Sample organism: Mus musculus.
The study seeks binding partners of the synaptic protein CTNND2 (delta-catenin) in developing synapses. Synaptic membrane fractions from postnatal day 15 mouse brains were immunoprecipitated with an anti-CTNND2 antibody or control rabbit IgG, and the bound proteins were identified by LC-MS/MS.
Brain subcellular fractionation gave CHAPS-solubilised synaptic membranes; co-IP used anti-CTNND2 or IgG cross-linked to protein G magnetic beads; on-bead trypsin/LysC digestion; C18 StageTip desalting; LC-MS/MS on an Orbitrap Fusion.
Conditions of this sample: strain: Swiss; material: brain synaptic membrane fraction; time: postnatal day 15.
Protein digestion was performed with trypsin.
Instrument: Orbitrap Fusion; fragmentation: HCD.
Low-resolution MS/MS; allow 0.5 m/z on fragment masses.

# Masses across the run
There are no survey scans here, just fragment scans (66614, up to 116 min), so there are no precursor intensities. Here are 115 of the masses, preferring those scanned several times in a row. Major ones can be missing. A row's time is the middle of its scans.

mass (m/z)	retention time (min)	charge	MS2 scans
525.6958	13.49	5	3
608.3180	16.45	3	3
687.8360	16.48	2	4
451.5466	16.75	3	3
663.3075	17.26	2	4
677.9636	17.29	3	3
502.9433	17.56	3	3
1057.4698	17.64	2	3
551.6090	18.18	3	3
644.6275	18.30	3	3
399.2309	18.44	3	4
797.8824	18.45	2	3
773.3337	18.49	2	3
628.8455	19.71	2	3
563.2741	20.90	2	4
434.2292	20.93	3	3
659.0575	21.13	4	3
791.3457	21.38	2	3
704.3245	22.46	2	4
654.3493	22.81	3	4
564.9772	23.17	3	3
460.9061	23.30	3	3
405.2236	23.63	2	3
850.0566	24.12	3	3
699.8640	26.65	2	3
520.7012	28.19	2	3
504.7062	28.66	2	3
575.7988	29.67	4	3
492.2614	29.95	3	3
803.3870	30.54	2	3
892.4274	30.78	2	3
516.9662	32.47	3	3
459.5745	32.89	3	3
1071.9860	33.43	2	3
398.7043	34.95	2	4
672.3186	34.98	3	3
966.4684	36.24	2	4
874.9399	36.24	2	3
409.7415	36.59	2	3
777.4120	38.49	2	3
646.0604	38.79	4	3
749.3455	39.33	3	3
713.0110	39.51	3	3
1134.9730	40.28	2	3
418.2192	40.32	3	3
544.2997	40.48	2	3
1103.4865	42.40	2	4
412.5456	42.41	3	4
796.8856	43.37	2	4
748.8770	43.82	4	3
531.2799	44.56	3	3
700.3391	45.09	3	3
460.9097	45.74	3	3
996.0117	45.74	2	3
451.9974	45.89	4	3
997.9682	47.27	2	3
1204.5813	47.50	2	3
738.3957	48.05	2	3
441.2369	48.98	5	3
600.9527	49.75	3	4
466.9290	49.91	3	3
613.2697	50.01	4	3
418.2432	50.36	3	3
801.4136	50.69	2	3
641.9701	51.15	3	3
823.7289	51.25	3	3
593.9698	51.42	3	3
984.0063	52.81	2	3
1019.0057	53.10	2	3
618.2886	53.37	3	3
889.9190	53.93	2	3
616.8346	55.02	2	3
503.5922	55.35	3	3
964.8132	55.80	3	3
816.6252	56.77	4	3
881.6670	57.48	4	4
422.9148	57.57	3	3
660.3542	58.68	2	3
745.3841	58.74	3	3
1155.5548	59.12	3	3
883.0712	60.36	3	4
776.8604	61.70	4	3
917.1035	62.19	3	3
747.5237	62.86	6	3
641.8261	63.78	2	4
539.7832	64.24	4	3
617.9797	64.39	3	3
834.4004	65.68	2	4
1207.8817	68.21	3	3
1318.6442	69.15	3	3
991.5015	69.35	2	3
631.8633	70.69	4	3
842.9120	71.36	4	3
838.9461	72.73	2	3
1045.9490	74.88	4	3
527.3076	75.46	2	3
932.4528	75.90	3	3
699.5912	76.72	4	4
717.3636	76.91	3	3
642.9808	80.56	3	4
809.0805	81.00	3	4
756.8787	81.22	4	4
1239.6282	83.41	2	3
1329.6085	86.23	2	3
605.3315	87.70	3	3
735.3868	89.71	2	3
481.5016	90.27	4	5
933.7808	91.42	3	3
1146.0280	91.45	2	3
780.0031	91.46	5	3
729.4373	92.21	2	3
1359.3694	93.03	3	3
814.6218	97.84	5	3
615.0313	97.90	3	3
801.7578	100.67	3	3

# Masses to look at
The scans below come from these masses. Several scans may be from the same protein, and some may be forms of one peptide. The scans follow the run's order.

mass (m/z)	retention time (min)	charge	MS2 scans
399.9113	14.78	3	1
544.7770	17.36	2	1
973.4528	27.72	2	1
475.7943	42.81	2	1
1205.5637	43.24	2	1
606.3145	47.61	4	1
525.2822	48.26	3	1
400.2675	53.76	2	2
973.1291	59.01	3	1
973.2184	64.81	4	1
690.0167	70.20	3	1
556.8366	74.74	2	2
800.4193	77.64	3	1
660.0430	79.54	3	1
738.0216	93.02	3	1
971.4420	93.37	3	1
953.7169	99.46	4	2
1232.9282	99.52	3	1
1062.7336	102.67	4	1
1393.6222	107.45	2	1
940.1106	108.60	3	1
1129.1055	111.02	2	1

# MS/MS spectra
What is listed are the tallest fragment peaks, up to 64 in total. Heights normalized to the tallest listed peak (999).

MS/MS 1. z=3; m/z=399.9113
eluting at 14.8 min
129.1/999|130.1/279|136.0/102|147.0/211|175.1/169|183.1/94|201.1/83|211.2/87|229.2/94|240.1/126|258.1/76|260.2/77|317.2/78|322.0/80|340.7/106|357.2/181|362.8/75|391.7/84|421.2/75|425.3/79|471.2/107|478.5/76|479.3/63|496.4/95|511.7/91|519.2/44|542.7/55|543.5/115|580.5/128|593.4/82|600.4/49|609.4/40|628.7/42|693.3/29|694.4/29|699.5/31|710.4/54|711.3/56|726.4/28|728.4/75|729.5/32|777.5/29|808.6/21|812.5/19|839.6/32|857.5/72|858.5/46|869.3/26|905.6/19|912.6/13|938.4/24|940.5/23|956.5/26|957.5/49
Fragment ions: y1-H2O (129.1); y1 (147.0); y2 (260.2); y3 (357.2); b7++ (421.2); y4 (471.2); y9++ (542.7); y6 (728.4); y6 13C (729.5); y7 (857.5); y7 13C (858.5); b8 (938.4); y8 (956.5)
Putative peptide: IKVEEKNPLK (very high, 99%)

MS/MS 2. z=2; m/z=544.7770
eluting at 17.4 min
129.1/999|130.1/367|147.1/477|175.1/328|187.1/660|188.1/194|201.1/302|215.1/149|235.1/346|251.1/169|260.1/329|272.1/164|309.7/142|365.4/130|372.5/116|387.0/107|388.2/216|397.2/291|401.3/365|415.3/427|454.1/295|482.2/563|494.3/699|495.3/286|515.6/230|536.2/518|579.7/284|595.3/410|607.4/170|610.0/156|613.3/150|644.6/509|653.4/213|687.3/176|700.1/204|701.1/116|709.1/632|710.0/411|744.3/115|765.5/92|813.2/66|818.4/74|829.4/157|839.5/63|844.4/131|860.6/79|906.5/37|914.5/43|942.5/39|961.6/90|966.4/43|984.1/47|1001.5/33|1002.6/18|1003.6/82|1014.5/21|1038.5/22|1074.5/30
Fragment ions: y1-H2O (129.1); y1 (147.1); y2 (260.1); y3 (397.2); b7++ (415.3); a4 (454.1); b4 (482.2); y4 (494.3); y4 13C (495.3); prec-H2O++ (536.2); b5 (595.3); y5 (607.4); y6 (744.3); b7 (829.4); a8 (914.5); b8 (942.5)
Putative peptide: DDNHIPHLK (very high, 99%)

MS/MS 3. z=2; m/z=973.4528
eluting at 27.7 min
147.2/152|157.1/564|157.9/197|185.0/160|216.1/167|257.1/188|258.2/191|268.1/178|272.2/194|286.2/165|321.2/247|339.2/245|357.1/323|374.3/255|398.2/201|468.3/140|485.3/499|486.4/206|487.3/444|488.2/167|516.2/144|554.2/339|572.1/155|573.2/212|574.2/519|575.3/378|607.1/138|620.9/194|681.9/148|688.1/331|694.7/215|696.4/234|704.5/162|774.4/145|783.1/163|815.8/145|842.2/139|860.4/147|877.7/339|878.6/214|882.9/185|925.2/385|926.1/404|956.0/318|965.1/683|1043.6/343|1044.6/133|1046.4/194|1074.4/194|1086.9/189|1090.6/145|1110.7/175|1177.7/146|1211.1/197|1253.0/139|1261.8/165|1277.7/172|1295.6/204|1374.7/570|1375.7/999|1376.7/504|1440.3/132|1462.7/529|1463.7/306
Fragment ions: y1 (147.2); a2 (157.1); b2 (185.0); y2-H2O (257.1); a3 or y2-NH3 (258.2); b3-H2O (268.1); b3 (286.2); b4-H2O (339.2); b4 (357.1); b5-NH3 (468.3); b5 (485.3); b5 13C (486.4); y4 (487.3); y4 13C (488.2); b6-H2O (554.2); b6 (572.1); y5 (574.2); y13++ (688.1); y7 (774.4); b11 (1043.6); b11 13C (1044.6); y12 (1277.7); y13 (1374.7)
Putative peptide: SPTAQSPTSSVEAESPDQK (very high, 99%)

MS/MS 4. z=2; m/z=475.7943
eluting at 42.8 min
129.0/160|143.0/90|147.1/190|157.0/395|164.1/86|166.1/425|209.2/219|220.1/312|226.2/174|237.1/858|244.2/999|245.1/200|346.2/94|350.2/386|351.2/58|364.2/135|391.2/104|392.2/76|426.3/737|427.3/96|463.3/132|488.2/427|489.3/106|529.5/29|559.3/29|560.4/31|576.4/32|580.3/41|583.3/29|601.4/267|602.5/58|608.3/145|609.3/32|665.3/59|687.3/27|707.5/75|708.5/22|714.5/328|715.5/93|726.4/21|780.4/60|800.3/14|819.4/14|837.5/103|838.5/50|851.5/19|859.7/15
Fragment ions: y1-H2O (129.0); y1 (147.1); a2 (209.2); y2-H2O (226.2); b2 (237.1); y2 (244.2); b3 (350.2); b3 13C (351.2); y3 (391.2); y7++ (426.3); b4 (463.3); y4 (488.2); y4 13C (489.3); b5 (560.4); y5-H2O (583.3); y5 (601.4); y5 13C (602.5); b6 (707.5); b6 13C (708.5); y6 (714.5); y6 13C (715.5); y7 (851.5)
Putative peptide: VHILPFPK (very high, 99%)

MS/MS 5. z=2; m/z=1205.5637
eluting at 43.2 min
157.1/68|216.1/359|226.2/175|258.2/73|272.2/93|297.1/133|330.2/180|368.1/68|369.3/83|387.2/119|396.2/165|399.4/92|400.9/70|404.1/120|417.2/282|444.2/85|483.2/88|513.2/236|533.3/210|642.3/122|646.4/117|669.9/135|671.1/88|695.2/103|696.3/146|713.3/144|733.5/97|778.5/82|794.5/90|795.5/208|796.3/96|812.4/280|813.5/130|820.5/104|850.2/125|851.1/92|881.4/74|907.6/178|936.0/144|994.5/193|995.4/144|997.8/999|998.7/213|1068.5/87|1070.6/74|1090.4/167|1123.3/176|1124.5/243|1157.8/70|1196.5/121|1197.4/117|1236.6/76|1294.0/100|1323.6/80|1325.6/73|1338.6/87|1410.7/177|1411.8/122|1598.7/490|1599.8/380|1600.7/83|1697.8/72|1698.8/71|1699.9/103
Fragment ions: b2 (216.1); y2-H2O (258.2); b3 (330.2); y3-NH3 (387.2); y3 (404.1); b4 (417.2); y4 (533.3); b6 (642.3); y5 (646.4); b7-H2O (695.2); b7-NH3 (696.3); b7 (713.3); y6 (733.5); b8-H2O (794.5); b8-NH3 (795.5); b8-NH3 13C (796.3); b8 (812.4); b8 13C (813.5); y7 (820.5); b9-H2O (881.4); y8 (907.6); y9 (994.5); y9 13C (995.4); y19++ (997.8); b11-NH3 (1070.6); prec-H2O++ (1196.5); y11 (1236.6); y12 (1323.6); y13 (1410.7); y13 13C (1411.8); y15 (1598.7); y15 13C (1599.8); y16 (1697.8); y16 13C (1698.8)
Putative peptide: SQNSPQAVSTSSLESSSSIEQEK (very high, 99%)

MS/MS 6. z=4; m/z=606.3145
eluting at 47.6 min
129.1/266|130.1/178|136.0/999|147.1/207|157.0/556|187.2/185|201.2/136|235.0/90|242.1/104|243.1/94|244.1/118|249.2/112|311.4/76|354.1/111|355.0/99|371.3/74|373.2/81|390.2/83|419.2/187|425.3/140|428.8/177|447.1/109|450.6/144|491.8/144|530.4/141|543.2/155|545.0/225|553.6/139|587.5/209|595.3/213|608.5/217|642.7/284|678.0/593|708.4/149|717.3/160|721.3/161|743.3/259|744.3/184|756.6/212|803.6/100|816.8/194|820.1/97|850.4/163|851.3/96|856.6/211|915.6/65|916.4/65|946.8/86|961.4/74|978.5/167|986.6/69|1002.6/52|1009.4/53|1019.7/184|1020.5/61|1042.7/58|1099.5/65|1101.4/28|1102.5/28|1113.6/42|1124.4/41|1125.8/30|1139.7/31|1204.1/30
Fragment ions: y1-H2O (129.1); immonium Y (136.0); y1 (147.1); a2 (157.0); y3++ (187.2); b3 (242.1); y3 (373.2); y7++ (428.8); b12++ (608.5); b19-H2O+++ (678.0); y6 (743.3); b9-NH3 (850.4); b9-NH3 13C (851.3); y7 (856.6); b18++ (961.4); a10 (986.6); y8-NH3 (1002.6); y8 (1019.7); y8 13C (1020.5); b11 (1101.4)
Putative peptide: LAGKDHSASFSNSTYLQNQLLK (very high, 99%)

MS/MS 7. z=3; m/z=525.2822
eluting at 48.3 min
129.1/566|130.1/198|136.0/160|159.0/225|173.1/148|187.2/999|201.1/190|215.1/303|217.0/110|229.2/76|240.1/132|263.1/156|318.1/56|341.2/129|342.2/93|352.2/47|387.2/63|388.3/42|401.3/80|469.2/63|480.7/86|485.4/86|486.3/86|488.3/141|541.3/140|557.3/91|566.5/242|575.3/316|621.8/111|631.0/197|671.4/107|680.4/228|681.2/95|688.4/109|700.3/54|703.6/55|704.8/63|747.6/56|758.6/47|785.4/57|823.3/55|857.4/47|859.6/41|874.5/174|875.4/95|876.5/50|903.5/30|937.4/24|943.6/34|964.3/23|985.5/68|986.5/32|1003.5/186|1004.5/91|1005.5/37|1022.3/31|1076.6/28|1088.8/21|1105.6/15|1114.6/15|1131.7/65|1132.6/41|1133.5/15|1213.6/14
Fragment ions: y1-H2O (129.1); immonium W (159.0); a2 (187.2); b2 (215.1); y3 (341.2); y4 (488.3); y9-H2O++ or y5-H2O (557.3); y9++ (566.5); y5 (575.3); y10-H2O++ (621.8); y10++ (631.0); y6-NH3 or y11-H2O++ (671.4); y11++ (680.4); y6 (688.4); b6 (700.3); y7 (874.5); y7 13C (875.4); y8-H2O (985.5); y8-H2O 13C (986.5); y8 (1003.5); y8 13C (1004.5); y9 (1131.7); y9 13C (1132.6)
Putative peptide: TLVEKEWLSFGHK (very high, 99%)

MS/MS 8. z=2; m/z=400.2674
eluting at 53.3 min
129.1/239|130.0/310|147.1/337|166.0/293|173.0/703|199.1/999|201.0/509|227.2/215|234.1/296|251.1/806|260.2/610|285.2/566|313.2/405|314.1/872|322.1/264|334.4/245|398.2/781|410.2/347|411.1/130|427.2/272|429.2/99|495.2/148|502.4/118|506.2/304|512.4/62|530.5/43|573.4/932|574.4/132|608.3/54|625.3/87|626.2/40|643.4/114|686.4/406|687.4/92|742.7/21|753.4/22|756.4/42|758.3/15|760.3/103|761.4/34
Fragment ions: y1-H2O (129.1); y1 (147.1); a2 (199.1); b2 (227.2); y2 (260.2); b4 (427.2); y4 (502.4); a5 (512.4); y5 (573.4); y5 13C (574.4); y6 (686.4); y6 13C (687.4)
Putative peptide: LLAEILK (high, 90%)

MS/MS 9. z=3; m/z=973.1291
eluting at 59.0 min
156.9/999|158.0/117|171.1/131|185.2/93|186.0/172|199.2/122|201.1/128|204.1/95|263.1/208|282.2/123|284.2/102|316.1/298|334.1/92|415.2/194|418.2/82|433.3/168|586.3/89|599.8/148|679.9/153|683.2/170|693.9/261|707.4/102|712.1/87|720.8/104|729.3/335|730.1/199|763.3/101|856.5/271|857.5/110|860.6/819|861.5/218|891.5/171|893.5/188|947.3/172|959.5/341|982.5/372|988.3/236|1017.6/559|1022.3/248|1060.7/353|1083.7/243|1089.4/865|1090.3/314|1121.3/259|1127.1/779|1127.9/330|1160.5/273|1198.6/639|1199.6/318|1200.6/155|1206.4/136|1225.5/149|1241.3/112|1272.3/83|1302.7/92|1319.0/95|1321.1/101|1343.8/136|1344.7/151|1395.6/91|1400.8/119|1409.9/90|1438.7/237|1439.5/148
Fragment ions: a2 (171.1); b2 (199.2); y2 (263.1); y3-H2O (316.1); y3 (334.1); y5 (586.3); y6 (683.2); y15++ (763.3); b9 (856.5); b9 13C (857.5); y17++ (860.6); b20++ (947.3); y23++ (1160.5); b12 (1198.6); b12 13C (1199.6); y24++ (1225.5); y28-H2O++ (1400.8); y28++ (1409.9); y14 (1438.7); y14 13C (1439.5)
Putative peptide: VVGGRENGSDNLPPSPGSGDQTLPDHAPF (very high, 99%)

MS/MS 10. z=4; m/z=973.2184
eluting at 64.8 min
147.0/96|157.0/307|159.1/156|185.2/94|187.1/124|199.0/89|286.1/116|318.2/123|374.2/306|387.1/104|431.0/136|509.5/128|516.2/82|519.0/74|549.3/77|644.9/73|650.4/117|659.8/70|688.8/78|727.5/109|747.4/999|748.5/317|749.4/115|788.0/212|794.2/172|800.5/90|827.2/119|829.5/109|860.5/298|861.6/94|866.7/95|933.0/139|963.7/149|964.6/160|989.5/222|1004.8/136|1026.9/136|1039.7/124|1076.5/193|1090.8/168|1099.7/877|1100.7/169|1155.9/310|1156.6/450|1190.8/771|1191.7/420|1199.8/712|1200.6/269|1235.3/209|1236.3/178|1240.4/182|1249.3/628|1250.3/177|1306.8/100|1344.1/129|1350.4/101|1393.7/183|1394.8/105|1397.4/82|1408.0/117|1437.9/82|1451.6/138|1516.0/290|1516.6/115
Fragment ions: y1 (147.0); b4++ (187.1); y7++ (374.2); y8++ (431.0); y5 (549.3); y12-H2O++ (644.9); y6 (650.4); y7 (747.4); y7 13C (748.5); y8 (860.5); y8 13C (861.6); y9 (989.5); y19++ (1026.9); y10 (1076.5); b19++ (1099.7); b20++ (1155.9); b21-H2O++ (1190.8); y11 (1191.7); b21++ (1199.8); b22++ (1249.3); y12 (1306.8); b24++ (1350.4); y13 (1393.7); y13 13C (1394.8); b25++ (1408.0); b26++ (1451.6); b27++ (1516.0)
Putative peptide: TGTIVEERVNRPGWNEEDDISVSDDSELPTSTTLK (high, 90%)

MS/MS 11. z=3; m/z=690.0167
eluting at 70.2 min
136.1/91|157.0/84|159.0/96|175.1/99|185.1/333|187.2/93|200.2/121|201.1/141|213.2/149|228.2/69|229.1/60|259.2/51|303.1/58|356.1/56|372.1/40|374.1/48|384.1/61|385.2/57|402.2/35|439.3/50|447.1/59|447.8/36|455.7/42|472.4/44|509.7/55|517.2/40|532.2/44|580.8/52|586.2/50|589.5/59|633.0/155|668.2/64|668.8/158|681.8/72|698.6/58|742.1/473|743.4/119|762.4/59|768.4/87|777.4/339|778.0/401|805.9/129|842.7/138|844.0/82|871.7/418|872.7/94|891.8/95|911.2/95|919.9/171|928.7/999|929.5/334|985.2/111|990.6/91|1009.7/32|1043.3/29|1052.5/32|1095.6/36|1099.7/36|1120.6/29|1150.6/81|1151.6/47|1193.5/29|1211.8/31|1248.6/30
Fragment ions: immonium Y (136.1); y1-H2O (157.0); y1 (175.1); a2 (185.1); b2 (213.2); b4 (384.1); y4 (532.2); b6 (586.2); y11++ (633.0); y12++ (668.8); y13++ (742.1); y14++ (777.4); y15++ (842.7); y16++ (871.7); y17-NH3++ or y17-H2O++ (919.9); y17++ (928.7); y18++ (985.2); b10-H2O (990.6)
Putative peptide: VLNGMAFAGFVSERGPPYR (very high, 99%)

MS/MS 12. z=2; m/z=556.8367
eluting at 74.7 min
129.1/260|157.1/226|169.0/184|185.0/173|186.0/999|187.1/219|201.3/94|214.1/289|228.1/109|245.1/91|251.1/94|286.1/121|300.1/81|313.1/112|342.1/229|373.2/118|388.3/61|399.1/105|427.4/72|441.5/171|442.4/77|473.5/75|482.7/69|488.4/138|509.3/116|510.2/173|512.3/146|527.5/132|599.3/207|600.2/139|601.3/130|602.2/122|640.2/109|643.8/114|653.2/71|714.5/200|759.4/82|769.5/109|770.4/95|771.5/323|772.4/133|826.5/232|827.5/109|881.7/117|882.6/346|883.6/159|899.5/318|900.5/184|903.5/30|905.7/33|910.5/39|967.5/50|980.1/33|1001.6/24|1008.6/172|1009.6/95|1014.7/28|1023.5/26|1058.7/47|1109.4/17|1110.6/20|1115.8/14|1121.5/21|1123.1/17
Fragment ions: y1-H2O (129.1); a2 (186.0); b2 (214.1); b3 (342.1); y3 (373.2); b4 (399.1); y4 (488.4); b5 (512.3); y5 (601.3); y6 (714.5); y7 (771.5); y7 13C (772.4); y8-NH3 (882.6); y8-NH3 13C (883.6); y8 (899.5); y8 13C (900.5)
Putative peptide: NVQGIIDILK (very high, 99%)

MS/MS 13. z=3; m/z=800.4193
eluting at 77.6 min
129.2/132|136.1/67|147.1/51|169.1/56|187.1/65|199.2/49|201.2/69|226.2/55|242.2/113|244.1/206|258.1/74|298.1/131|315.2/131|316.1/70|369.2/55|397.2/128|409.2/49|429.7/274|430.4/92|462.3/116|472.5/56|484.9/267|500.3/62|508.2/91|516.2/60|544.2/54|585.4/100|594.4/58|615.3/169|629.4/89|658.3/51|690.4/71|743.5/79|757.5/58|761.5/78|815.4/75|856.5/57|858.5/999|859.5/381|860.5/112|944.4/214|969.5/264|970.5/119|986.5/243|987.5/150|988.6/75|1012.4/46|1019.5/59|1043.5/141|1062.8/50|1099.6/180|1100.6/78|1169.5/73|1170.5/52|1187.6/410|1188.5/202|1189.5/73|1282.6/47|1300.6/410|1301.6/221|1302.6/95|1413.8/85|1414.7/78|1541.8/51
Fragment ions: y1-H2O (129.2); y1 (147.1); y2-H2O (226.2); y2 (244.1); b2 (258.1); y3-NH3 (298.1); y3 (315.2); b3-H2O (369.2); y8++ (429.7); y4 (462.3); b4 (500.3); b11-H2O++ (585.4); b11++ (594.4); b5 (629.4); a6 (658.3); y6 (690.4); y7 (761.5); b7 (815.4); y8 (858.5); y8 13C (859.5); b8 (944.4); b18++ or y9-NH3 (969.5); y9 (986.5); y9 13C (987.5); b9 (1043.5); y10 (1099.6); y10 13C (1100.6); b11-H2O (1169.5); b11 (1187.6); b11 13C (1188.5); b12-H2O (1282.6); b12 (1300.6); b12 13C (1301.6); b13 (1413.8); b13 13C (1414.7); b14 (1541.8)
Putative peptide: KEEIEGEEVSGLIQPAEVFAPK (very high, 99%)

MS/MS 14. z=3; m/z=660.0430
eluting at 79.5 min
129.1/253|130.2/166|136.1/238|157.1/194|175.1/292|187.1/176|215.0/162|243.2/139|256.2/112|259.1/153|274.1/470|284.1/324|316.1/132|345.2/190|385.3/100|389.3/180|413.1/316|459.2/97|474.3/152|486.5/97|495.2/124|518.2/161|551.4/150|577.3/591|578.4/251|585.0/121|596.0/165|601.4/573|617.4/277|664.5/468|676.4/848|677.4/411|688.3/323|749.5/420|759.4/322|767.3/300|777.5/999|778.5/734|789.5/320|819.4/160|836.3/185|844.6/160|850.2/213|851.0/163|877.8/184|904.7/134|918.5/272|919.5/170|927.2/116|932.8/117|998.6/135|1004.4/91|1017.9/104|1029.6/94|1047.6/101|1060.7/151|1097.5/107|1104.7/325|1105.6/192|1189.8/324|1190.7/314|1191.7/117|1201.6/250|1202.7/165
Fragment ions: y1 (175.1); y3 (345.2); b7++ (389.3); y4 (474.3); b5 (551.4); y5 (577.3); y5 13C (578.4); y16+++ (585.0); y11++ (601.4); b6 (664.5); y6 (676.4); y6 13C (677.4); b7 (777.5); y7 (789.5); y8 (918.5); y8 13C (919.5); y9 (1047.6); b10 (1060.7); y10 (1104.7); y10 13C (1105.6); b11 (1189.8); y11 (1201.6); y11 13C (1202.7)
Putative peptide: ILRPALLPGEEIVCEGLR (very high, 99%)

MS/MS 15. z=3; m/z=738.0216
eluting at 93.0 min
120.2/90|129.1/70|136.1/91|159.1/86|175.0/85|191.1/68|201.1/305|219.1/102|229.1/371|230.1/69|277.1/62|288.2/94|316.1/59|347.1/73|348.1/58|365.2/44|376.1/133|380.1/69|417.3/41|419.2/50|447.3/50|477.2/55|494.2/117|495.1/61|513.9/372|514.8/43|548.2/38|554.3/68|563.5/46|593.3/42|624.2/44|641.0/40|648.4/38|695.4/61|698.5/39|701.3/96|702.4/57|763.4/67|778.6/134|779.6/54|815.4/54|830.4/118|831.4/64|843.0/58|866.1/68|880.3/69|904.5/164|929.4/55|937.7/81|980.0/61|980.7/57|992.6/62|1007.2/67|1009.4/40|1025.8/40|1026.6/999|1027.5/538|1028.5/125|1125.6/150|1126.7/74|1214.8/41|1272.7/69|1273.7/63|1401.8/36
Fragment ions: immonium F (120.2); y1 (175.0); a2 (201.1); b2 (229.1); y2 (288.2); b3 (376.1); y3 (417.3); b4 (447.3); y8++ (513.9); y4 (554.3); y9++ (563.5); y5 (701.3); y5 13C (702.4); y6 (830.4); y6 13C (831.4); y7 (929.4); y16++ (992.6); y8-NH3 (1009.4); y8 (1026.6); y8 13C (1027.5); y9 (1125.6); y9 13C (1126.7); y10 (1272.7); y10 13C (1273.7); y11 (1401.8)
Putative peptide: VEFAFNCEFVPVEFHEIR (very high, 99%)

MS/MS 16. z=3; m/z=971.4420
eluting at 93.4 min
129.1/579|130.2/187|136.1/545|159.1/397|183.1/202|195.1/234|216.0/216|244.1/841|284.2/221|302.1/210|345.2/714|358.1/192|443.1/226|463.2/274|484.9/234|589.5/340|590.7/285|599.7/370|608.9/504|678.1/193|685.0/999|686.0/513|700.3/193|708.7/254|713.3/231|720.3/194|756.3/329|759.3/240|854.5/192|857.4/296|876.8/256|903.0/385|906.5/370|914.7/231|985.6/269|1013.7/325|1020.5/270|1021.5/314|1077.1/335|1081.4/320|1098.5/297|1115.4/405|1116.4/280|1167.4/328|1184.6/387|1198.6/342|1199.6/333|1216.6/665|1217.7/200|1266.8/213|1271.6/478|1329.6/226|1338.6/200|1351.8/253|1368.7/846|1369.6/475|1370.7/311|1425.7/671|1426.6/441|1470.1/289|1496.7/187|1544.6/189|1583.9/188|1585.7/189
Fragment ions: y1-H2O (129.1); immonium Y (136.1); immonium W (159.1); b3++ (216.0); y2 (244.1); y3 (345.2); y5 (589.5); b9++ (608.9); y11++ (685.0); y12++ (713.3); y6 (720.3); b5 (756.3); b6 (857.4); y7 (906.5); y8 (1021.5); b8-NH3 (1098.5); b8 (1115.4); b8 13C (1116.4); y9 (1184.6); b9 (1216.6); b9 13C (1217.7); y10 (1271.6); b10 (1329.6); y11 (1368.7); y11 13C (1369.6); y12 (1425.7); y12 13C (1426.6); y13 (1496.7); b13 (1544.6); y14 (1583.9)
Putative peptide: KWDYYTEETLSAGPSYDWMMLTPK (very high, 99%)

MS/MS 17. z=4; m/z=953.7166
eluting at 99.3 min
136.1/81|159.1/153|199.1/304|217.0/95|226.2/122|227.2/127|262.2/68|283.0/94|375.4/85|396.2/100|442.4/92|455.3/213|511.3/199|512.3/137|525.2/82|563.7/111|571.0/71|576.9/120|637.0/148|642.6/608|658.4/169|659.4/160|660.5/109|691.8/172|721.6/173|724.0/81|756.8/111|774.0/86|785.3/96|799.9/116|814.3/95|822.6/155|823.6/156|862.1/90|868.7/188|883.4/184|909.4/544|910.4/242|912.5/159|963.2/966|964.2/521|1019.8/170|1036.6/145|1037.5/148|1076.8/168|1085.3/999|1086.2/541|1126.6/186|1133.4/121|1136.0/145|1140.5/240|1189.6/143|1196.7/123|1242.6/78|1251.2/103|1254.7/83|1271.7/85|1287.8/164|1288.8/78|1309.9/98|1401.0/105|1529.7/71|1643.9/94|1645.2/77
Fragment ions: immonium W (159.1); a2 (199.1); b2 (227.2); y2 (262.2); y3 (375.4); b7++ (442.4); y8++ (455.3); b4 (511.3); y4 (512.3); b9++ (563.7); y10++ (571.0); y17+++ (642.6); b5 (658.4); y19+++ (724.0); b13++ (822.6); b7 (883.4); y8 (909.4); y8 13C (910.4); y17++ (963.2); y26+++ (1019.8); y18++ (1036.6); y9 (1037.5); y19++ or b18++ (1085.3); b9 (1126.6); y20++ (1136.0); y10 (1140.5); b13 (1643.9)
Putative peptide: IIQRFPQQDWDDTPFPQGIELFCQPGGWHLSR (very high, 99%)

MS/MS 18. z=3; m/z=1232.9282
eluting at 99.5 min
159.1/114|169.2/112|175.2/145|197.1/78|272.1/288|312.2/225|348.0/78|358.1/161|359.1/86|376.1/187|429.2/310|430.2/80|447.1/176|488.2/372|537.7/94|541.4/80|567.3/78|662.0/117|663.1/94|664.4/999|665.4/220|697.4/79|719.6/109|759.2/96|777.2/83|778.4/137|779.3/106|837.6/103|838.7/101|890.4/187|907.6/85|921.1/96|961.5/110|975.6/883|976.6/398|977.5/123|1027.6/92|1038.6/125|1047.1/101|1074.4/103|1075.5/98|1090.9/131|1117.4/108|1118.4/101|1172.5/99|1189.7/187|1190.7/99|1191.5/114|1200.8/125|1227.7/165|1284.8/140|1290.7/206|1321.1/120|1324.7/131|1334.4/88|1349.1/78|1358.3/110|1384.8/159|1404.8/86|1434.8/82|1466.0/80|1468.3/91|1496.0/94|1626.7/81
Fragment ions: y1 (175.2); y2 (312.2); b3-H2O (358.1); b3 (376.1); b4-H2O (429.2); b4-H2O 13C (430.2); b4 (447.1); y9++ (488.2); y5 (567.3); y18+++ (662.0); y6 (664.4); y6 13C (665.4); b7-H2O (759.2); b7 (777.2); b8 (890.4); b17++ (907.6); y9 (975.6); y9 13C (976.6); b10 (1117.4); y11-NH3 (1172.5); y11 (1189.7); y11 13C (1190.7); y12 (1290.7)
Putative peptide: (ac)-MDSASQDINLNSPNKGVLSDFMTDVPVDPGVVHR (high, 90%)

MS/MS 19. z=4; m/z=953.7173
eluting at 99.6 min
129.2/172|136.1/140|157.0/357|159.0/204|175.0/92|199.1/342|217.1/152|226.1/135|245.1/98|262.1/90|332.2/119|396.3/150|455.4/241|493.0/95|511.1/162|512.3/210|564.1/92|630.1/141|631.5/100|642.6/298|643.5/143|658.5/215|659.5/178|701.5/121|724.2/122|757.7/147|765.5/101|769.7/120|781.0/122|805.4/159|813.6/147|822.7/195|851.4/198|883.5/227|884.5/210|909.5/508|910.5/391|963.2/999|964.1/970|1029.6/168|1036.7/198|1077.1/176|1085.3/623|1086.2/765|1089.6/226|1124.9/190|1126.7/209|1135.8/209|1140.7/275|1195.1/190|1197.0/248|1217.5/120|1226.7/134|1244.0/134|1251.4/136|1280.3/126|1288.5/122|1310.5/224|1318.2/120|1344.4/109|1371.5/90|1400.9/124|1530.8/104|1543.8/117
Same precursor as scan 17 and at about the same time. The peaks in common include scan 17's y4, y8, y8++, y10, y17++, y17+++, y18++ and y20++.
Fragment ions: immonium W (159.0); y1 (175.0); a2 (199.1); y2-NH3 (245.1); y2 (262.1); y8++ (455.4); y4 (512.3); b9++ (564.1); y17+++ (642.6); b5 (658.5); y20+++ (757.7); y13++ (765.5); b13++ (822.7); b7 (883.5); y8 (909.5); y17++ (963.2); y18++ (1036.7); y19++ (1085.3); b9 (1126.7); y20++ (1135.8); y10 (1140.7)
Putative peptide: IIQRFPQQDWDDTPFPQGIELFCQPGGWHLSR (very high, 99%)

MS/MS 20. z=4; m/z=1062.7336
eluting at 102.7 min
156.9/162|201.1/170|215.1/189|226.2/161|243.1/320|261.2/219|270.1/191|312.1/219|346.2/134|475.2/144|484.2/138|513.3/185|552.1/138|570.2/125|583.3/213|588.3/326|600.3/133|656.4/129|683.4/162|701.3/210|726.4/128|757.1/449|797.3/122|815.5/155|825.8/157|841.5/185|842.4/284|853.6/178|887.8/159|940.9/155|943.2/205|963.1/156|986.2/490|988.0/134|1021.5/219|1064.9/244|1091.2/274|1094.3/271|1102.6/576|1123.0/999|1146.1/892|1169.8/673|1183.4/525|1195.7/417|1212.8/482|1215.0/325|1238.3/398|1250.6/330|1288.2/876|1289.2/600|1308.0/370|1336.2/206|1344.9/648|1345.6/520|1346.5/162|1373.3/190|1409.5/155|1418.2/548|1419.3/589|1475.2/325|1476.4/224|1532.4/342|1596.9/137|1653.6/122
Fragment ions: b2 (201.1); y2 (261.2); b3-H2O (312.1); y4 (513.3); b5-H2O (570.2); b5 (588.3); b6-H2O (683.4); b6 (701.3); b8 (943.2); y7 or y15++ (986.2); y17++ (1094.3); y27+++ (1102.6); y29+++ (1183.4); y21++ (1288.2); y22++ (1344.9); b34+++ or y34-H2O+++ (1373.3); y23++ (1418.2); y25++ (1532.4); y27++ (1653.6)
Putative peptide: LSEEEILENQDLFLTSEATDYGRQLHDDYFYHDEL (high, 90%)

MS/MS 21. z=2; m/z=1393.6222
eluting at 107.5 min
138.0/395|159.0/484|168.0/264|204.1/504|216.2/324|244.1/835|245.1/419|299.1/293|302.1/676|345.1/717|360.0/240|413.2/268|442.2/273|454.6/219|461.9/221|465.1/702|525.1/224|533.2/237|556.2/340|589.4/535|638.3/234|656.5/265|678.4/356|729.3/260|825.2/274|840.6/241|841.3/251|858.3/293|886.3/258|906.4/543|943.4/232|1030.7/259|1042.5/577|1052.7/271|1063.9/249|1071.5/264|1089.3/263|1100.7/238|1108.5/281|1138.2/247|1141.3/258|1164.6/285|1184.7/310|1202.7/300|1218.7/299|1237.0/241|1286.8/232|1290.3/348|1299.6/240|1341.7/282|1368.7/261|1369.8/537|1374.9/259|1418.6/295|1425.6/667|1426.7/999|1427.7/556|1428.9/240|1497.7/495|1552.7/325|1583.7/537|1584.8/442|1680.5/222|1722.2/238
Fragment ions: y2 (244.1); b2 (302.1); y3 (345.1); b3 (465.1); y5 (589.4); b5 (729.3); b6-NH3 (841.3); b6 (858.3); y7 (906.4); y22++ (1299.6); y11 (1368.7); y12 (1425.6); y14 (1583.7); y14 13C (1584.8)
Putative peptide: WDYYTEETLSAGPSYDWMMLTPK at M+2 (very high, 99%)

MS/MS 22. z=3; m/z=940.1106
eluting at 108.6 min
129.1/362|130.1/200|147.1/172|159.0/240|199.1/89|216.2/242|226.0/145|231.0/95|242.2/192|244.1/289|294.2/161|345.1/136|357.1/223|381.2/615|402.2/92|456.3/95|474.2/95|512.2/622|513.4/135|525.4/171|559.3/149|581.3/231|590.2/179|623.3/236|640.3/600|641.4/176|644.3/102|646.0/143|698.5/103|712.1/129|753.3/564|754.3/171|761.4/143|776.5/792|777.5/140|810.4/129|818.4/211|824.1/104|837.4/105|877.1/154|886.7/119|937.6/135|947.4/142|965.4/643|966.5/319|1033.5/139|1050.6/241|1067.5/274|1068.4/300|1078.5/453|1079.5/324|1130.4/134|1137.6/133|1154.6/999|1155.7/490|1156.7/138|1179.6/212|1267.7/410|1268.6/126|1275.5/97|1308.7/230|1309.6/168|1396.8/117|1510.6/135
Fragment ions: y1-H2O (129.1); y1 (147.1); immonium W (159.0); b2 (242.2); y2 (294.2); b3 (357.1); y3 (381.2); y4 (512.2); y4 13C (513.4); b5 (559.3); b11++ (590.2); y5-NH3 (623.3); y5 (640.3); y5 13C (641.4); b12-H2O++ (646.0); b13++ (712.1); y6 (753.3); y6 13C (754.3); b7 (761.4); b14++ (776.5); b8 (818.4); b9-H2O (947.4); b9 (965.4); b9 13C (966.5); b18++ (1033.5); y8 (1067.5); b10 (1078.5); b10 13C (1079.5); y19++ (1130.4); y9-NH3 (1137.6); y9 (1154.6); y9 13C (1155.7); y10 (1267.7); y10 13C (1268.6); b12 (1308.7); b12 13C (1309.6); y11 (1396.8); y12 (1510.6)
Putative peptide: KIDSDSDGFLTENELSQWIQMSFK (very high, 99%)

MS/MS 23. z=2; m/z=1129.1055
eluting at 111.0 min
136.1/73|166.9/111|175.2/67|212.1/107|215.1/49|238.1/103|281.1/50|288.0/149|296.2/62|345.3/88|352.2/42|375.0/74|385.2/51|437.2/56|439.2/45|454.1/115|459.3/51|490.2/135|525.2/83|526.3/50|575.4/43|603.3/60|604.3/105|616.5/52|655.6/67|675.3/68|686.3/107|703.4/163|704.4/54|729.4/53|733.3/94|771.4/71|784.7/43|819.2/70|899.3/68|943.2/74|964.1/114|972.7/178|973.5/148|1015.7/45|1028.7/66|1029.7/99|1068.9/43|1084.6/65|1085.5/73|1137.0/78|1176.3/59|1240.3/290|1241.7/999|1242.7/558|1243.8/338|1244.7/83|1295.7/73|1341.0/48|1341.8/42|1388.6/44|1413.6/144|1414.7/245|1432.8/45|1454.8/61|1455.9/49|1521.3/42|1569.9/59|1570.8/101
Fragment ions: immonium Y (136.1); y1 (175.2); y2 (288.0); b3-H2O (296.2); y3 (345.3); b5 (525.2); y6 (616.5); y7 (729.4); b8-H2O (899.3); y18++ (972.7); a10 (1085.5); y12 (1241.7); y12 13C (1242.7); y14 (1454.8); y14 13C (1455.9); y15 (1569.9)
Putative peptide: VTLPNYDNVPGNLMLSALGLR (very high, 99%)

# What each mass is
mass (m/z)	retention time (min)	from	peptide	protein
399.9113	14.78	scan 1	IKVEEKNPLK	Sbf2
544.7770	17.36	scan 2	DDNHIPHLK	Sbf2
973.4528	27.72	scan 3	SPTAQSPTSSVEAESPDQK	Gramd2b
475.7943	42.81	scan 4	VHILPFPK	Sbf2
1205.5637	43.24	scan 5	SQNSPQAVSTSSLESSSSIEQEK	Sbf2
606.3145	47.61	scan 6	LAGKDHSASFSNSTYLQNQLLK	Sbf2
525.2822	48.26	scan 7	TLVEKEWLSFGHK	Sbf2
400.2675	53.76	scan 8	LLAEILK	Lrpprc (or a close relative)
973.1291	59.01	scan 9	VVGGRENGSDNLPPSPGSGDQTLPDHAPF	Tpd52l2
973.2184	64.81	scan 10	TGTIVEERVNRPGWNEEDDISVSDDSELPTSTTLK	Sbf2
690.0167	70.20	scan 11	VLNGMAFAGFVSERGPPYR	Sbf2
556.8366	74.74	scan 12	NVQGIIDILK	Lrpprc
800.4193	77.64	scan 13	KEEIEGEEVSGLIQPAEVFAPK	Sbf2
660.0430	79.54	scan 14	ILRPALLPGEEIVCEGLR	Sbf2
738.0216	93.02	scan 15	VEFAFNCEFVPVEFHEIR	Sbf2
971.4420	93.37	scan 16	KWDYYTEETLSAGPSYDWMMLTPK	Sbf2
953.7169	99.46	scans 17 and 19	IIQRFPQQDWDDTPFPQGIELFCQPGGWHLSR	Sbf2
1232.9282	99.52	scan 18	(ac)-MDSASQDINLNSPNKGVLSDFMTDVPVDPGVVHR	Tpd52l2
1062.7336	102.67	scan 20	LSEEEILENQDLFLTSEATDYGRQLHDDYFYHDEL	Rcn2
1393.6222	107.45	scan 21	WDYYTEETLSAGPSYDWMMLTPK at M+2	Sbf2
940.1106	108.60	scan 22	KIDSDSDGFLTENELSQWIQMSFK	Rcn2
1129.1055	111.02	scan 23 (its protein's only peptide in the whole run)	VTLPNYDNVPGNLMLSALGLR	Clip3 (rests on one peptide)

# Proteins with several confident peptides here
- Scans 1, 2, 4, 5, 6, 7, 10, 11, 13, 14, 15, 16, 17, 19 and 21: 14 peptides of Myotubularin-related protein 13 (Sbf2, E9PXF8). These scans cover residues 28-59, 98-119, 407-425, 441-450, 488-495, 690-698, 871-888, 1063-1097, 1209-1231, 1313-1334, 1353-1370, 1463-1475 and 1602-1625 of its 1872 residues.
- Scans 8 and 12: 2 peptides of Leucine-rich PPR motif-containing protein, mitochondrial (Lrpprc, Q6PB66). These scans cover residues 453-462 and 994-1000 of its 1392 residues. 1 of the peptides could also come from a close relative.
- Scans 9 and 18: 2 peptides of Tumor protein D54 (Tpd52l2, Q9CYZ2). These scans cover residues 1-34 and 192-220 of its 220 residues.
- Scans 20 and 22: 2 peptides of Reticulocalbin-2 (Rcn2, Q8BP92). These scans cover residues 75-98 and 286-320 of its 320 residues.